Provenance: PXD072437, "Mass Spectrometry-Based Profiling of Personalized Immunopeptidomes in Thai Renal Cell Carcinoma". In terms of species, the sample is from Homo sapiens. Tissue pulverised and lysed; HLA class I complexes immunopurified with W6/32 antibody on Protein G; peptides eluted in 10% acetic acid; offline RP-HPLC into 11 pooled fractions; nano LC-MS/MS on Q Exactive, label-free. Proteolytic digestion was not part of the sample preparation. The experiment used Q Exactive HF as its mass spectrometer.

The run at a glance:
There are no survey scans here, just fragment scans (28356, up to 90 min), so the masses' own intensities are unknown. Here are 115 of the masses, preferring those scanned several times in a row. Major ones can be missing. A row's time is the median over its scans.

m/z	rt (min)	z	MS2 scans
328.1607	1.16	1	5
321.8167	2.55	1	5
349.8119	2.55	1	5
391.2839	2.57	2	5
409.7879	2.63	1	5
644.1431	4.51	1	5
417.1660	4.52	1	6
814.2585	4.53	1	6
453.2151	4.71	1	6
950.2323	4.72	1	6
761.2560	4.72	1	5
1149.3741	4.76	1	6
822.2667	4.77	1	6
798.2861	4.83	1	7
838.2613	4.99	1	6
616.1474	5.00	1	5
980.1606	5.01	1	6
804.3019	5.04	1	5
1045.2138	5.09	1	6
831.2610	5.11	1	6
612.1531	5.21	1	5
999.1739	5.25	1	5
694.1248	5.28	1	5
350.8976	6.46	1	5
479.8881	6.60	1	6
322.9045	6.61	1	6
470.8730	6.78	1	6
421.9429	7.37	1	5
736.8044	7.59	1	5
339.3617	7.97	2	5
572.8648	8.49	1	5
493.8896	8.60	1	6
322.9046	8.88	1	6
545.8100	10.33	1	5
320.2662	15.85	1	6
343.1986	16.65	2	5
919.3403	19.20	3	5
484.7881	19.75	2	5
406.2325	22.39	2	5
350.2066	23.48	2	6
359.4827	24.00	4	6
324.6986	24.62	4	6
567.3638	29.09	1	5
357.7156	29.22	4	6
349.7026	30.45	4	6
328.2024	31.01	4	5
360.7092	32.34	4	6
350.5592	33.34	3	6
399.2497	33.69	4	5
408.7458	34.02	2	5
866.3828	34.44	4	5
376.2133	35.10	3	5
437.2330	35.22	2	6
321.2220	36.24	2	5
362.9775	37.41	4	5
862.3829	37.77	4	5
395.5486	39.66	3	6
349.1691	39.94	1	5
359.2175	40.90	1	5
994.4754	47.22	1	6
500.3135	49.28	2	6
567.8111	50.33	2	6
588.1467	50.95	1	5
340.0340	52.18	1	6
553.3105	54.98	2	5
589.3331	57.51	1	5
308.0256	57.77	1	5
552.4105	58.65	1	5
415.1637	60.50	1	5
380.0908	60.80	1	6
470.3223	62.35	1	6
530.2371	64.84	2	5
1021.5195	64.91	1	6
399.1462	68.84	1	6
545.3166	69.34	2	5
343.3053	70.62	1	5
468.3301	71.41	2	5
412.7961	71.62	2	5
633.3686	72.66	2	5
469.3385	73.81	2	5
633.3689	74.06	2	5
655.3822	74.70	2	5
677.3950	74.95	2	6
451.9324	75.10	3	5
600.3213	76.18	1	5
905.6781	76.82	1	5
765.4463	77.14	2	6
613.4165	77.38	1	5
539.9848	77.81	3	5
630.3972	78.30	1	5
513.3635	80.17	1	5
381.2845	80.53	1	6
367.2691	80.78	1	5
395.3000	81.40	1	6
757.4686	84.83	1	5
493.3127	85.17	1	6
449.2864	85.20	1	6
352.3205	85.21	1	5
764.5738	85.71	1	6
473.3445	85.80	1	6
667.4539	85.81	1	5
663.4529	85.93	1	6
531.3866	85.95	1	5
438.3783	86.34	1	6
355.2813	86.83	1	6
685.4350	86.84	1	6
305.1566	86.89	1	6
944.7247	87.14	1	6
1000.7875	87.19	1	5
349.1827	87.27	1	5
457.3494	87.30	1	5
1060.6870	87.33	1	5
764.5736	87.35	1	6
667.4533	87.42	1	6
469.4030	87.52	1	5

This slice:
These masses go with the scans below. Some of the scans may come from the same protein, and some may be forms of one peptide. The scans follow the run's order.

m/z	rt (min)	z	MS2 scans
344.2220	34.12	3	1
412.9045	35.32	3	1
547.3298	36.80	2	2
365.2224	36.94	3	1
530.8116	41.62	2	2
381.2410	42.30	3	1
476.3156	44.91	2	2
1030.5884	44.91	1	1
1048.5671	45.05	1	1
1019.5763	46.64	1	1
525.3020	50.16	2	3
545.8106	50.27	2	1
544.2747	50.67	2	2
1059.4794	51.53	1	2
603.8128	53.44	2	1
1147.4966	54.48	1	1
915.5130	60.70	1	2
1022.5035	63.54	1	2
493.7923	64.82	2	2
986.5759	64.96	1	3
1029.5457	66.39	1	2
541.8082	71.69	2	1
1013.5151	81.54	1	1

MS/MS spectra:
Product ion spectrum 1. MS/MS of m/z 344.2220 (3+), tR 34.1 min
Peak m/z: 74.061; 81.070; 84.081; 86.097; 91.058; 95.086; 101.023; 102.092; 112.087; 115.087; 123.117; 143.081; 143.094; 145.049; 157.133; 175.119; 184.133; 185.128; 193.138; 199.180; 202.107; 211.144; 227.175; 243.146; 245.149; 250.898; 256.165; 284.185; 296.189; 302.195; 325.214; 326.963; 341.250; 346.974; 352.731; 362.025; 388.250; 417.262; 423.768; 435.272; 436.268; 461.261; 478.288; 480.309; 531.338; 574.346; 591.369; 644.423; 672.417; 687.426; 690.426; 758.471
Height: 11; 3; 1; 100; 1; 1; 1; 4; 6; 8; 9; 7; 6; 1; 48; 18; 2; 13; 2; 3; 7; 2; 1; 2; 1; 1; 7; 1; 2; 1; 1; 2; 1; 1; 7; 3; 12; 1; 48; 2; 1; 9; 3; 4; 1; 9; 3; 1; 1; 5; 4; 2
Best hit: ALAALIFRR [secure, 99%]
Source protein: Ubiquitin-conjugating enzyme E2 J1 (UBE2J1, Q9Y385)
Peak identities: 175.119 y1 +R, 478.288 y3 +FR, 591.369 y4 +I, 296.189 y4++, 352.731 y5++ +L, 388.250 y6++ +A, 423.768 y7++ +A, 480.309 y8++ +L, 185.128 b2 +AL, 256.165 b3 +A, 461.261 y3-NH3, 574.346 y4-NH3, 687.426 y5-NH3, 758.471 y6-NH3, 157.133 a2, 115.087 int. AA-CO, 143.081 int. AA, 199.180 int. LI-CO, 227.175 int. LI, 417.262 int. IFR, 86.097 L/I immonium, 112.087 R-NH3 immonium

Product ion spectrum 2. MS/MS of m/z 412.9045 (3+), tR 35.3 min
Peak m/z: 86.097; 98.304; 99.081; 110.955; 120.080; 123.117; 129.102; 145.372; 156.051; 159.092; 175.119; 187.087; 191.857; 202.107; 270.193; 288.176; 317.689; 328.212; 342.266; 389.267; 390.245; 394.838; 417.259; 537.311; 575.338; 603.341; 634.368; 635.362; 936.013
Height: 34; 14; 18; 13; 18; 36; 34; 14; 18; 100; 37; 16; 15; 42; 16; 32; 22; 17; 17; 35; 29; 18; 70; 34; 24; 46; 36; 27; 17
Best hit: RLFWPFSKR [secure, 99%]
Source protein: Rab GTPase-activating protein 1 (RABGAP1, Q9Y3P9)
Peak identities: 175.119 y1 +R, 390.245 y3 +SK, 537.311 y4 +F, 634.368 y5 +P, 317.689 y5++, 270.193 b2 +RL, 417.259 b3 +F, 603.341 b4 +W, 389.267 a3, 86.097 L/I immonium, 120.080 F immonium, 159.092 W immonium

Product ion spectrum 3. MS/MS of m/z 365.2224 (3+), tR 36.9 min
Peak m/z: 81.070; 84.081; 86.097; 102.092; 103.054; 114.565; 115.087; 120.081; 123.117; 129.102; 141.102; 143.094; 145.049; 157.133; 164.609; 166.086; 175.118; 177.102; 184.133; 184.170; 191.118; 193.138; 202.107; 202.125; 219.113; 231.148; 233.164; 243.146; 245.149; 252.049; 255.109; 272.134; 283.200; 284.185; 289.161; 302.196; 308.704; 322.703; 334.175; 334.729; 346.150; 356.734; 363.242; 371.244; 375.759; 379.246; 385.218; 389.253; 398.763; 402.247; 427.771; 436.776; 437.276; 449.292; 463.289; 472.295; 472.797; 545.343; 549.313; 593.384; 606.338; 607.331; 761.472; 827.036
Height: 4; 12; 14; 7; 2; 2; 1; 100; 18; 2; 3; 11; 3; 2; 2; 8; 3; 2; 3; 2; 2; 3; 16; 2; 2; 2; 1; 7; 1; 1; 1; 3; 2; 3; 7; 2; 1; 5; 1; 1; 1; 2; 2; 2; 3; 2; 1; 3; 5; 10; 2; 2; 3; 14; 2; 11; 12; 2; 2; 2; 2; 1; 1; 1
Best hit: KLFVGFLNR [secure, 99%]
Source protein: Sphingomyelin phosphodiesterase 4 (SMPD4, Q9NXE4)
Peak identities: 175.118 y1 +R, 289.161 y2 +N, 402.247 y3 +L, 549.313 y4 +F, 606.338 y5 +G, 389.253 b3 +KLF, 545.343 b5 +VG, 272.134 y2-NH3, 385.218 y3-NH3, 371.244 b3-H2O, 84.081 K-NH3 immonium, 86.097 L/I immonium, 120.081 F immonium

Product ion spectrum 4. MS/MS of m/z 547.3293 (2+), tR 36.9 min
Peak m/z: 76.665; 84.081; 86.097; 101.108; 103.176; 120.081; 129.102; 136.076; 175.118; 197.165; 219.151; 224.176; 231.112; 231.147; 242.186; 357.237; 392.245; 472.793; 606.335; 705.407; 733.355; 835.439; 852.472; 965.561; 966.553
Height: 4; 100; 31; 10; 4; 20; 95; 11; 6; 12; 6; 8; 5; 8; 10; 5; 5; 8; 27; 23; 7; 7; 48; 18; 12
Best hit: KLFVGFLNR [secure, 99%]
Source protein: Sphingomyelin phosphodiesterase 4 (SMPD4, Q9NXE4)
Peak identities: 175.118 y1 +R, 606.335 y5, 705.407 y6 +V, 852.472 y7 +F, 965.561 y8 +L, 242.186 b2 +KL, 835.439 y7-NH3, 224.176 b2-H2O, 101.108 a1, 84.081 K-NH3 immonium, 86.097 L/I immonium, 120.081 F immonium

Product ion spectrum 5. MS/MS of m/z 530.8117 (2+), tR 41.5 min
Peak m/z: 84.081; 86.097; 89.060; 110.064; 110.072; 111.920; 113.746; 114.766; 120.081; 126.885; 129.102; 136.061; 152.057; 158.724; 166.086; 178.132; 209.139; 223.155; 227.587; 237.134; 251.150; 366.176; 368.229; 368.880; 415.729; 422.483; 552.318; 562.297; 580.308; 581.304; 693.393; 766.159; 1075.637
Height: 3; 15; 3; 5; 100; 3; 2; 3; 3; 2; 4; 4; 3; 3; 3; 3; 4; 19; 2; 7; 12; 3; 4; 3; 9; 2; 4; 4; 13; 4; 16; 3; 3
Best hit: HIDTILHVL [secure, 98%]
Source protein: AP-1 complex subunit gamma-like 2 (AP1G2, O75843)
Peak identities: 368.229 y3 +HVL, 251.150 b2 +HI, 366.176 b3 +D, 580.308 b5 +TI, 693.393 b6 +L, 415.729 b7++ +H, 562.297 b5-H2O, 223.155 a2, 552.318 a5, 209.139 int. HV-CO, 237.134 int. HV, 86.097 L/I immonium, 110.072 H immonium

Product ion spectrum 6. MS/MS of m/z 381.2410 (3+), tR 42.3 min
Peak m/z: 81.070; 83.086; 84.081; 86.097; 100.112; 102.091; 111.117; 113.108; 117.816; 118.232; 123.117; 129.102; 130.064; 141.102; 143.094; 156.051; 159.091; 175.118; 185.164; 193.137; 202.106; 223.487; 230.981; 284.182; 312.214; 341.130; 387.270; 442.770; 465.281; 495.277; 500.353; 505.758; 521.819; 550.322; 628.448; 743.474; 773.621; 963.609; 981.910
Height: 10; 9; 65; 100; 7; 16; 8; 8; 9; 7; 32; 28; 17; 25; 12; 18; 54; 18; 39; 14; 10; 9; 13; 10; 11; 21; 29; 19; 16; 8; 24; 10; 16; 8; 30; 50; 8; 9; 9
Best hit: VLWDKIVLR [secure, 99%]
Source protein: Signal peptidase complex subunit 3 (SPCS3, P61009)
Peak identities: 175.118 y1 +R, 387.270 y3 +VL, 500.353 y4 +I, 628.448 y5 +K, 743.474 y6 +D, 465.281 y7++ +W, 521.819 y8++ +L, 185.164 a2, 84.081 K-NH3 immonium, 86.097 L/I immonium, 159.091 W immonium

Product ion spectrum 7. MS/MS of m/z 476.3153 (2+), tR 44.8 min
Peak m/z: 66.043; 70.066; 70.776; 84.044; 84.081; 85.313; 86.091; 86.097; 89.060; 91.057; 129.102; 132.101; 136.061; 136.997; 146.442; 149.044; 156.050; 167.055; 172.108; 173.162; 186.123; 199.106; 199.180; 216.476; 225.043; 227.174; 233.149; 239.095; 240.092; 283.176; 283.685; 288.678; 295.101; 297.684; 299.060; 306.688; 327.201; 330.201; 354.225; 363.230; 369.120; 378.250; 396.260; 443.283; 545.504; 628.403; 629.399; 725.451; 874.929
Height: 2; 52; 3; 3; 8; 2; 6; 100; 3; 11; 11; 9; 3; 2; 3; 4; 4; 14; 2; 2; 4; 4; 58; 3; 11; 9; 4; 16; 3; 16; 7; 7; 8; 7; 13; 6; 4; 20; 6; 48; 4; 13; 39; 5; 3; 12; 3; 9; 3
Best hit: LLPGKLPTL [secure, 99%]
Source protein: WASH complex subunit 2A (WASHC2A, Q641Q2)
Peak identities: 132.101 y1 +L, 233.149 y2 +T, 330.201 y3 +P, 443.283 y4 +L, 628.403 y6 +GK, 725.451 y7 +P, 363.230 y7++, 227.174 b2 +LL, 354.225 y7-H2O++, 199.180 a2, 186.123 int. GK, 199.106 int. PT, 283.176 int. PGK, 396.260 int. LPGK, 70.066 P immonium, 84.081 K-NH3 immonium, 86.097 L/I immonium

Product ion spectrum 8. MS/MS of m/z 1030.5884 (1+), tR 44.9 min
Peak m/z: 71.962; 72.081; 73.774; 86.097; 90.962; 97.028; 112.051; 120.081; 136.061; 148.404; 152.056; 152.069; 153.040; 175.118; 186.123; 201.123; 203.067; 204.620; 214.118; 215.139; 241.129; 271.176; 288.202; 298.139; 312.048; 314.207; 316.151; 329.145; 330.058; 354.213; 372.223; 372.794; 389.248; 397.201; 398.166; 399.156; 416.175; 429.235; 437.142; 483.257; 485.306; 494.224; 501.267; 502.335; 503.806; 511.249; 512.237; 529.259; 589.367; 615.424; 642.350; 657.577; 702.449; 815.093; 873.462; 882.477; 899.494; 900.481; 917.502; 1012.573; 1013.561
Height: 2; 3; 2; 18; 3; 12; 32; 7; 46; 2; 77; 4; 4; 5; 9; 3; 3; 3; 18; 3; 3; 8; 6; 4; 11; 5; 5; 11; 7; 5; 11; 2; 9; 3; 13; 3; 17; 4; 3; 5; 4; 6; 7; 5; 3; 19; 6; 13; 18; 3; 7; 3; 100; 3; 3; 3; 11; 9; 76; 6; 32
Best hit: NVDSLITRL [secure, 99%]
Source protein: Serine/threonine-protein phosphatase PP1-beta catalytic subunit (PPP1CB, P62140)
Peak identities: 288.202 y2 +RL, 389.248 y3 +T, 502.335 y4 +I, 615.424 y5 +L, 702.449 y6 +S, 214.118 b2 +NV, 329.145 b3 +D, 416.175 b4 +S, 529.259 b5 +L, 642.350 b6 +I, 899.494 b8 +TR, 485.306 y4-NH3, 398.166 b4-H2O, 399.156 b4-NH3, 511.249 b5-H2O, 512.237 b5-NH3, 882.477 b8-NH3, 186.123 a2, 501.267 a5, 1012.573 precursor-H2O, 1013.561 precursor-NH3, 201.123 int. SL, 203.067 int. DS, 215.139 int. IT, 298.139 int. DSL-H2O, 314.207 int. SLI, 316.151 int. DSL, 429.235 int. DSLI, 72.081 V immonium, 86.097 L/I immonium

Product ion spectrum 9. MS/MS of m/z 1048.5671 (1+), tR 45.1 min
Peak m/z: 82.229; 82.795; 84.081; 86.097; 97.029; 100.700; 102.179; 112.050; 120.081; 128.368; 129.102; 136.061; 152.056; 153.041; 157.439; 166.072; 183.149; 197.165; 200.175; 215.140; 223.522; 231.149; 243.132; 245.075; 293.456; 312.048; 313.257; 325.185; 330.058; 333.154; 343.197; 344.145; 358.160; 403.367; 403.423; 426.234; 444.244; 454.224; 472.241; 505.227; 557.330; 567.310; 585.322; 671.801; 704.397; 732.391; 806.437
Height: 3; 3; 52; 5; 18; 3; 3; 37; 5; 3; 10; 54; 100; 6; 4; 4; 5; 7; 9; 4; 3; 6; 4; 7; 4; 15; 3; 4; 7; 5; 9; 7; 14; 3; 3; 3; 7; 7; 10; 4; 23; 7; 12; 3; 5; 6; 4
Best hit: KVDEIFGQL [probable, 90%]
Source protein: H/ACA ribonucleoprotein complex subunit 1 (GAR1, Q9NY12)
Peak identities: 343.197 b3 +KVD, 472.241 b4 +E, 585.322 b5 +I, 732.391 b6 +F, 454.224 b4-H2O, 567.310 b5-H2O, 200.175 a2, 444.244 a4, 557.330 a5, 704.397 a6, 84.081 K-NH3 immonium, 86.097 L/I immonium, 120.081 F immonium

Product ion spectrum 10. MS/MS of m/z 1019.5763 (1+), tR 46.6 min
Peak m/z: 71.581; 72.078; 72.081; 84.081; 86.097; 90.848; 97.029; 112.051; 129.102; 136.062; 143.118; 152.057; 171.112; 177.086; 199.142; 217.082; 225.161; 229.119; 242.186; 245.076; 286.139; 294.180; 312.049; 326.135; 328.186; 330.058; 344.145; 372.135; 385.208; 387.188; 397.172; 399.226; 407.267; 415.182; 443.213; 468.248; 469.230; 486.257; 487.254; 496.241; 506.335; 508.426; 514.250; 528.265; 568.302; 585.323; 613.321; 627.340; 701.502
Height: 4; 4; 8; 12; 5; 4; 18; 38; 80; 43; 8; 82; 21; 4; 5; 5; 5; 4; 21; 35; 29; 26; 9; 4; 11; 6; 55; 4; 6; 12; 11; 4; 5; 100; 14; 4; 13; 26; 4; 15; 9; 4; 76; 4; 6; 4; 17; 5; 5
Best hit: AVDEVVLKF [secure, 99%]
Source protein: Procollagen-lysine,2-oxoglutarate 5-dioxygenase 2 (PLOD2, O00469)
Peak identities: 294.180 y2 +KF, 407.267 y3 +L, 506.335 y4 +V, 171.112 b2 +AV, 286.139 b3 +D, 415.182 b4 +E, 514.250 b5 +V, 613.321 b6 +V, 397.172 b4-H2O, 496.241 b5-H2O, 143.118 a2, 387.188 a4, 486.257 a5, 585.323 a6, 326.135 int. VDE-H2O, 328.186 int. EVV, 344.145 int. VDE, 443.213 int. VDEV, 72.081 V immonium, 84.081 K-NH3 immonium, 86.097 L/I immonium

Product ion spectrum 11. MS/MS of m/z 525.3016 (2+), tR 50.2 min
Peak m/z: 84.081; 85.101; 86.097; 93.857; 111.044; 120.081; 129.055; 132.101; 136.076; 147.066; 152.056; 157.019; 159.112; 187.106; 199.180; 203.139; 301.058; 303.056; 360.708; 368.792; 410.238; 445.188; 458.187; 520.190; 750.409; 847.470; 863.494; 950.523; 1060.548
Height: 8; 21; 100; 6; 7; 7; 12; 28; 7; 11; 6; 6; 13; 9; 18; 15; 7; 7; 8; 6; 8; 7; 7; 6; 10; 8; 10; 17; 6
Best hit: VSLDRYLAL [outside chance, 35%]; or VSIDRYLAL [outside chance, 30%]; or VSLDRYLAI [outside chance, 30%]
I/L variants: identical fragment masses.
Source protein: Proteinase-activated receptor 4 (F2RL3, Q96RI0) (or a close relative)
Peak identities under the best match: 132.101 y1 +L, 203.139 y2 +A, 750.409 y6, 863.494 y7 +L, 950.523 y8 +S, 187.106 b2 +VS, 847.470 b7, 159.112 a2, 86.097 L/I immonium, 136.076 Y immonium

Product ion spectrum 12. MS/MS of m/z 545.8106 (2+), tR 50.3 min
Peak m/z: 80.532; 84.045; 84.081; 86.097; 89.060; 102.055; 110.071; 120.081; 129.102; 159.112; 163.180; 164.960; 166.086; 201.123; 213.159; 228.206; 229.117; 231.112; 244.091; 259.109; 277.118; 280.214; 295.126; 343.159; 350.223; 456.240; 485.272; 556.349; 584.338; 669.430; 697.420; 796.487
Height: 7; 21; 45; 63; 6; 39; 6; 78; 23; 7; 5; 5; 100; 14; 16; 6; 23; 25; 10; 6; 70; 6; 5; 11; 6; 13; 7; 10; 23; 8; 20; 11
Best hit: KLDQVLVEF [secure, 99%]
Source protein: Exostosin-like 3 (EXTL3, O43909)
Peak identities: 166.086 y1 +F, 295.126 y2 +E, 485.272 b4, 584.338 b5 +V, 697.420 b6 +L, 796.487 b7 +V, 277.118 y2-H2O, 669.430 a6, 201.123 int. LD-CO, 213.159 int. VL, 229.117 int. LD, 244.091 int. DQ, 343.159 int. DQV, 456.240 int. LDQV, 84.045 E-H2O immonium, 84.081 K-NH3 immonium, 86.097 L/I immonium, 102.055 E immonium, 120.081 F immonium

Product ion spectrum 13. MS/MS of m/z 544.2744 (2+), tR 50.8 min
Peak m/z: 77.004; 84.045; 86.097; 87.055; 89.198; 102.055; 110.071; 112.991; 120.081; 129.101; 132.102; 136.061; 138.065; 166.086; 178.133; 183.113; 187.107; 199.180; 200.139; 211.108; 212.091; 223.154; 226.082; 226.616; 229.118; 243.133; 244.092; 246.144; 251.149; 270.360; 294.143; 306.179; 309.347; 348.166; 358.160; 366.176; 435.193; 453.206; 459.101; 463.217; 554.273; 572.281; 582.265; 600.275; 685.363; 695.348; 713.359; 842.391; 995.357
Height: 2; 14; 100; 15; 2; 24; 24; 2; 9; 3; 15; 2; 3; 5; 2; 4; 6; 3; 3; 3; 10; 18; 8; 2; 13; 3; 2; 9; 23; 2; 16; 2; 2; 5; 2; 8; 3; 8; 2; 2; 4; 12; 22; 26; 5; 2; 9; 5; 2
Best hit: HIDSFIENL [secure, 99%]
Source protein: Transportin-1 (TNPO1, Q92973)
Peak identities: 132.102 y1 +L, 246.144 y2 +N, 251.149 b2 +HI, 366.176 b3 +D, 453.206 b4 +S, 600.275 b5 +F, 713.359 b6 +I, 842.391 b7 +E, 229.118 y2-NH3, 358.160 y3-NH3, 348.166 b3-H2O, 435.193 b4-H2O, 582.265 b5-H2O, 695.348 b6-H2O, 223.154 a2, 572.281 a5, 685.363 a6, 226.082 int. EN-H2O, 243.133 int. IE, 244.092 int. EN, 463.217 int. IDSF, 84.045 E-H2O immonium, 86.097 L/I immonium, 87.055 N immonium, 102.055 E immonium, 110.071 H immonium, 120.081 F immonium

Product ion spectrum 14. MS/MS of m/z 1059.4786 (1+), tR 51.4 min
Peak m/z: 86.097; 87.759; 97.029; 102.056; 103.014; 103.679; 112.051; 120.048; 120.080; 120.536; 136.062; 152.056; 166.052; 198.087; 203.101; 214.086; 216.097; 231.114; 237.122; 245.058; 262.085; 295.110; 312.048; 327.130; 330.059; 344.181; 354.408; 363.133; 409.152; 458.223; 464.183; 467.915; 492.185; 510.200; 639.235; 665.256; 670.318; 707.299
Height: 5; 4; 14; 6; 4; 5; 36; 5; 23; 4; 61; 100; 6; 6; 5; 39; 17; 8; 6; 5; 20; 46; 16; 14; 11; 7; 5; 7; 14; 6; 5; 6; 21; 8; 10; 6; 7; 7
Best hit: FM(+15.99)NTELAAF [secure, 99%]
Source protein: Protein S100-A11 (S100A11, P31949)
Peak identities: 237.122 y2 +AF, 295.110 b2 +FM(+15.99), 409.152 b3 +N, 510.200 b4 +T, 639.235 b5 +E, 231.114 b2-CH4SO, 492.185 b4-H2O, 344.181 int. TEL, 363.133 int. M(+15.99)NT, 458.223 int. NTEL, 86.097 L/I immonium, 102.056 E immonium, 120.080 F immonium

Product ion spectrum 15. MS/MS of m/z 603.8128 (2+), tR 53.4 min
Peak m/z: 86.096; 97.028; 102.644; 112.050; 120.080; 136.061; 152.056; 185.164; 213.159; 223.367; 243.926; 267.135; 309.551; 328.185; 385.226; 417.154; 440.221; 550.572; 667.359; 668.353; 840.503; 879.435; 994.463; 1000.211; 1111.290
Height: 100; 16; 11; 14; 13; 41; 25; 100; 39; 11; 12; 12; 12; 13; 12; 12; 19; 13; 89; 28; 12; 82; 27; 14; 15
Best hit: VLDPDLRMTF [probable, 90%]
Source protein: Protein SDA1 homolog (SDAD1, Q9NVU7)
Peak identities: 267.135 y2 +TF, 667.359 y5 +LRM, 879.435 y7 +PD, 440.221 y7++, 994.463 y8 +D, 213.159 b2 +VL, 328.185 b3 +D, 185.164 a2, 86.096 L/I immonium, 120.080 F immonium

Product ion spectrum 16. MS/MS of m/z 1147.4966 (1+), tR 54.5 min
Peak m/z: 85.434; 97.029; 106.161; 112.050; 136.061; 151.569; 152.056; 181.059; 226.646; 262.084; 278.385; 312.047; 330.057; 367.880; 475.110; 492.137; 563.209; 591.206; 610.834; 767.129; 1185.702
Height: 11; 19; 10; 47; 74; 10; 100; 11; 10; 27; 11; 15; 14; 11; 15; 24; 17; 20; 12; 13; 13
Best hit: NM(+15.99)DDVIYYV [probable, 90%]
Source protein: RING finger protein 145 (RNF145, Q96MT1)
Peak identities: 262.084 b2 +NM(+15.99), 492.137 b4 +DD, 591.206 b5 +V, 475.110 b4-NH3, 563.209 a5

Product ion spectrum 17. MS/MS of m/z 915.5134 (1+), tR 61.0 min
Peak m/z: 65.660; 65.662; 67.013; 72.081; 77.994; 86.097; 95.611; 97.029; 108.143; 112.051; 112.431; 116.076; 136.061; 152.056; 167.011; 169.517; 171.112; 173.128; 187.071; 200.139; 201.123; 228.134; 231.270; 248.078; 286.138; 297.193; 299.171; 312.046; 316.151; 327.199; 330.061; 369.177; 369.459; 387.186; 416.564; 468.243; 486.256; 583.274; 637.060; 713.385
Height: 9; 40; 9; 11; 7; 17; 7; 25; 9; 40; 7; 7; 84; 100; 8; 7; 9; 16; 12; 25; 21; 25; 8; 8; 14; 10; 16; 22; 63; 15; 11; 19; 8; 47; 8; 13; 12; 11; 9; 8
Best hit: SLDAVNLAL [probable, 95%]
Source protein: Nuclear pore complex protein Nup205 (NUP205, Q92621)
Peak identities: 201.123 b2 +SL, 316.151 b3 +D, 387.186 b4 +A, 486.256 b5 +V, 713.385 b7 +NL, 369.177 b4-H2O, 468.243 b5-H2O, 583.274 b6-NH3, 173.128 a2, 286.138 int. DAV, 299.171 int. NLA, 72.081 V immonium, 86.097 L/I immonium

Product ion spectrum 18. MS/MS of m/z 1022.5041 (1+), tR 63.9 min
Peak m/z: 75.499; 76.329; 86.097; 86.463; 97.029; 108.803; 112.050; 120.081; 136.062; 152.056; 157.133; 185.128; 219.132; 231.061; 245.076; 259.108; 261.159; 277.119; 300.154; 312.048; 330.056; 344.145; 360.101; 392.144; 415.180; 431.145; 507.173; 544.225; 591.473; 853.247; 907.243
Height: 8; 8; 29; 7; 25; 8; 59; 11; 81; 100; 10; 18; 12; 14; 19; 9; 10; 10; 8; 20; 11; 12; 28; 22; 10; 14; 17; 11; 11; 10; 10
Best hit: ALDDEFITV [secure, 98%]
Source protein: Transforming growth factor-beta receptor-associated protein 1 (TGFBRAP1, Q8WUH2)
Peak identities: 219.132 y2 +TV, 185.128 b2 +AL, 300.154 b3 +D, 415.180 b4 +D, 544.225 b5 +E, 157.133 a2, 86.097 L/I immonium, 120.081 F immonium

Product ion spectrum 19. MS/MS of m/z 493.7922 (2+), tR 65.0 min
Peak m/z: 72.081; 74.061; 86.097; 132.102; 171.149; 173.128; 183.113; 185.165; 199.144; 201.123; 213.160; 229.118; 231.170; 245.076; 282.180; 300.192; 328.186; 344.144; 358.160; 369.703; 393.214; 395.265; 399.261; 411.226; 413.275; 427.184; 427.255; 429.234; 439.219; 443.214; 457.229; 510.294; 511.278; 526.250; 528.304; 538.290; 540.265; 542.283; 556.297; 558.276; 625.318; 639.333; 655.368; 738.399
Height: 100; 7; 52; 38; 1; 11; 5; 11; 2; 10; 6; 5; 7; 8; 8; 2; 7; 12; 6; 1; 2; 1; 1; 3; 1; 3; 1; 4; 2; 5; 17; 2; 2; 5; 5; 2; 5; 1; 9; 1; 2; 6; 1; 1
Best hit: VLDEVVTVL [probable, 95%]; or VDIEVLSVL [outside chance, 5%]
More than one sequence is compatible with the scan.
Source protein: Tubulin-specific chaperone D (TBCD, Q9BTW9)
Peak identities under the best match: 132.102 y1 +L, 231.170 y2 +V, 213.160 b2 +VL, 328.186 b3 +D, 457.229 b4 +E, 556.297 b5 +V, 655.368 b6 +V, 413.275 y4-H2O, 439.219 b4-H2O, 538.290 b5-H2O, 738.399 b7-H2O, 185.165 a2, 300.192 a3, 429.234 a4, 528.304 a5, 171.149 int. VV-CO, 173.128 int. VT-CO, 183.113 int. VT-H2O, 199.144 int. VV, 201.123 int. VT, 229.118 int. LD, 245.076 int. DE, 344.144 int. DEV, 358.160 int. LDE, 399.261 int. VVTV, 443.214 int. DEVV, 72.081 V immonium, 74.061 T immonium, 86.097 L/I immonium

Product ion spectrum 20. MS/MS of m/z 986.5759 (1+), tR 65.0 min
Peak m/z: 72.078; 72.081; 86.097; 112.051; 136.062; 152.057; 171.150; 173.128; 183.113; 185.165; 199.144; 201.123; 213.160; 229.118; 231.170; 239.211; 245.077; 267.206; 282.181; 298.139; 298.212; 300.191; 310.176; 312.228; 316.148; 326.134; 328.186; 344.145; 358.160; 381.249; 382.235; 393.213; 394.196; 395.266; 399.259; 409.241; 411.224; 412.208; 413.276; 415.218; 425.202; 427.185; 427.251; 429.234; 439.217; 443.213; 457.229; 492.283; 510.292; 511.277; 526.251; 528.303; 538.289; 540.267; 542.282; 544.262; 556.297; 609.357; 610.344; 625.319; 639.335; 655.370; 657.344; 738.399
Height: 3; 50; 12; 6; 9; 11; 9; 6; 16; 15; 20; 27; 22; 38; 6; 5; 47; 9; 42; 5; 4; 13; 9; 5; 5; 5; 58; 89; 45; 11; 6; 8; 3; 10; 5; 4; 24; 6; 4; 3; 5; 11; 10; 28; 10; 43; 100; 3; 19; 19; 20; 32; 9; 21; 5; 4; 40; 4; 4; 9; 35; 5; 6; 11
The same neutral mass as scan 19, in a different charge state and at about the same time. The peaks in common include scan 19's b2, b3, b4, b5, b6 and y2.
Best hit: VLDEVVTVL [secure, 99%]
Source protein: Tubulin-specific chaperone D (TBCD, Q9BTW9)
Peak identities: 231.170 y2 +VL, 213.160 b2 +VL, 328.186 b3 +D, 457.229 b4 +E, 556.297 b5 +V, 655.370 b6 +V, 413.276 y4-H2O, 439.217 b4-H2O, 538.289 b5-H2O, 738.399 b7-H2O, 185.165 a2, 300.191 a3, 429.234 a4, 528.303 a5, 326.134 int. DEV-H2O, 344.145 int. DEV, 358.160 int. LDE, 399.259 int. VVTV, 443.213 int. DEVV, 72.081 V immonium, 86.097 L/I immonium

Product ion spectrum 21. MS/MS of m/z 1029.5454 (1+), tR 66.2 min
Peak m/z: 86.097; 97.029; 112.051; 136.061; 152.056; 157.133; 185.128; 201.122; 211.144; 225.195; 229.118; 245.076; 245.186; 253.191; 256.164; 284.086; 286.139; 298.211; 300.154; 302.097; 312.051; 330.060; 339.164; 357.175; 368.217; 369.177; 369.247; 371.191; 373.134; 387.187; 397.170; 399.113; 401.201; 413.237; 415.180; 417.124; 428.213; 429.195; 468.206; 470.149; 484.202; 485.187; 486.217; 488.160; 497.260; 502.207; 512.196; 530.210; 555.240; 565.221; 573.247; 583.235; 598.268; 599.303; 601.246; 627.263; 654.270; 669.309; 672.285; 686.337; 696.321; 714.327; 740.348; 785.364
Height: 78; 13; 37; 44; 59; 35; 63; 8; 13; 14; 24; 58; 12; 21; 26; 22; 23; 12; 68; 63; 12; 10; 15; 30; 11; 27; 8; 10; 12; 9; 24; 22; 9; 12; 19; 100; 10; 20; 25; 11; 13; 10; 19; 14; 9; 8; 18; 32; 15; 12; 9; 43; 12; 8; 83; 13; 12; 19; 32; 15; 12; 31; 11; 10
Best hit: ALDEGDIALL [secure, 99%]
Source protein: 26S proteasome regulatory subunit 7 (PSMC2, P35998)
Peak identities: 245.186 y2 +LL, 185.128 b2 +AL, 300.154 b3 +D, 429.195 b4 +E, 486.217 b5 +G, 601.246 b6 +D, 714.327 b7 +I, 785.364 b8 +A, 298.211 y3-H2O, 468.206 b5-H2O, 583.235 b6-H2O, 696.321 b7-H2O, 157.133 a2, 401.201 a4, 573.247 a6, 686.337 a7, 284.086 int. DEG-H2O, 286.139 int. GDI, 302.097 int. DEG, 357.175 int. GDIA, 413.237 int. DIAL, 415.180 int. LDEG, 417.124 int. DEGD, 86.097 L/I immonium

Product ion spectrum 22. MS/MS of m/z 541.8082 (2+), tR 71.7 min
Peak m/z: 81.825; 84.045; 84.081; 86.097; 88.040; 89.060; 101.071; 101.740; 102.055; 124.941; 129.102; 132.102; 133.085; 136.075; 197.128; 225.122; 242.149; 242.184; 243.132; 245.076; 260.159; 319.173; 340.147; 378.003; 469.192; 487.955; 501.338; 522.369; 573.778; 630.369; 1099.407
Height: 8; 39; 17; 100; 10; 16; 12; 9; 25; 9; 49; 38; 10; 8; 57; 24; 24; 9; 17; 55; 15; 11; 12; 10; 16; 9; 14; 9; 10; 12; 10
Best hit: (-17.03)-QIDELKLQL [secure, 99%]
Source protein: Myosin-10 (MYH10, P35580)
Peak identities: 132.102 y1 +L, 260.159 y2 +Q, 501.338 y4 +KL, 225.122 b2 +(-17.03)-QI, 340.147 b3 +D, 469.192 b4 +E, 242.149 y2-H2O, 243.132 y2-NH3, 84.045 a1, 197.128 a2, 242.184 int. LK, 245.076 int. DE, 84.081 K-NH3 immonium, 86.097 L/I immonium, 88.040 D immonium, 101.071 Q immonium, 102.055 E immonium

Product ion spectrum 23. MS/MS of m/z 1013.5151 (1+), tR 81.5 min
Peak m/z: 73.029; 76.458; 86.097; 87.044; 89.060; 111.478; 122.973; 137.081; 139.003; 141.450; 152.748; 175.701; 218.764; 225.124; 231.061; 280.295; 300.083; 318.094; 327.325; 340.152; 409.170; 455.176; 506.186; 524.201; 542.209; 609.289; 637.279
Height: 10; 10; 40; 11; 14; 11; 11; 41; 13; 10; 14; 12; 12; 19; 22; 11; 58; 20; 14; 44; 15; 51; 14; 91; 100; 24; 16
Best hit: (-17.03)-QLDDSILNI [secure, 98%]
Source protein: Cytokine receptor-like factor 3 (CRLF3, Q8IUI8)
Peak identities: 225.124 b2 +(-17.03)-QL, 340.152 b3 +D, 455.176 b4 +D, 542.209 b5 +S, 524.201 b5-H2O, 637.279 b6-H2O, 231.061 int. DD, 300.083 int. DDS-H2O, 318.094 int. DDS, 86.097 L/I immonium

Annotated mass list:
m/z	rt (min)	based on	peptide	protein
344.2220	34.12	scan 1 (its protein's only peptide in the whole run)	ALAALIFRR	UBE2J1 (rests on one peptide)
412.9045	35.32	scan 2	RLFWPFSKR	RABGAP1
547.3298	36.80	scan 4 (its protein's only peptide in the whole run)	KLFVGFLNR	SMPD4 (rests on one peptide)
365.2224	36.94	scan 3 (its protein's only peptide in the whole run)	KLFVGFLNR	SMPD4 (rests on one peptide)
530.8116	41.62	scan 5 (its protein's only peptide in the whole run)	HIDTILHVL	AP1G2 (rests on one peptide)
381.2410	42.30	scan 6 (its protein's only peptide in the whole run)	VLWDKIVLR	SPCS3 (rests on one peptide)
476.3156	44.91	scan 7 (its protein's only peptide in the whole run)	LLPGKLPTL	WASHC2A (rests on one peptide)
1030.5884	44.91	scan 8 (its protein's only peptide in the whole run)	NVDSLITRL	PPP1CB (rests on one peptide)
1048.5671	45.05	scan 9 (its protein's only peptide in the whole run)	KVDEIFGQL	GAR1 (rests on one peptide)
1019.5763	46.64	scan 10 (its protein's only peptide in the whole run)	AVDEVVLKF	PLOD2 (rests on one peptide)
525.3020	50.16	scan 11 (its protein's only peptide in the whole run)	VSLDRYLAL (I or L uncertain)	F2RL3 (or a close relative) (rests on one peptide)
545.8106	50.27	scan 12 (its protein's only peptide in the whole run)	KLDQVLVEF	EXTL3 (rests on one peptide)
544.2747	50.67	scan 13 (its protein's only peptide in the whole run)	HIDSFIENL	TNPO1 (rests on one peptide)
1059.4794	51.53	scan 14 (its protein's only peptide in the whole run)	FM(+15.99)NTELAAF	S100A11 (rests on one peptide)
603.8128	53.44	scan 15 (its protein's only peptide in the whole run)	VLDPDLRMTF	SDAD1 (rests on one peptide)
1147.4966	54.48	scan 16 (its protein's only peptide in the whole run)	NM(+15.99)DDVIYYV	RNF145 (rests on one peptide)
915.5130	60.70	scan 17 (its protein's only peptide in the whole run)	SLDAVNLAL	NUP205 (rests on one peptide)
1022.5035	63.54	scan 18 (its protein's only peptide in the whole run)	ALDDEFITV	TGFBRAP1 (rests on one peptide)
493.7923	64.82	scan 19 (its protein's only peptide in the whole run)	VLDEVVTVL	TBCD (rests on one peptide)
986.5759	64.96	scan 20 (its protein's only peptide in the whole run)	VLDEVVTVL	TBCD (rests on one peptide)
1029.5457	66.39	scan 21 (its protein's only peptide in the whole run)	ALDEGDIALL	PSMC2 (rests on one peptide)
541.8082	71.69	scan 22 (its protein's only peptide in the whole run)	(-17.03)-QIDELKLQL	MYH10 (rests on one peptide)
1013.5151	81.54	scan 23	(-17.03)-QLDDSILNI	CRLF3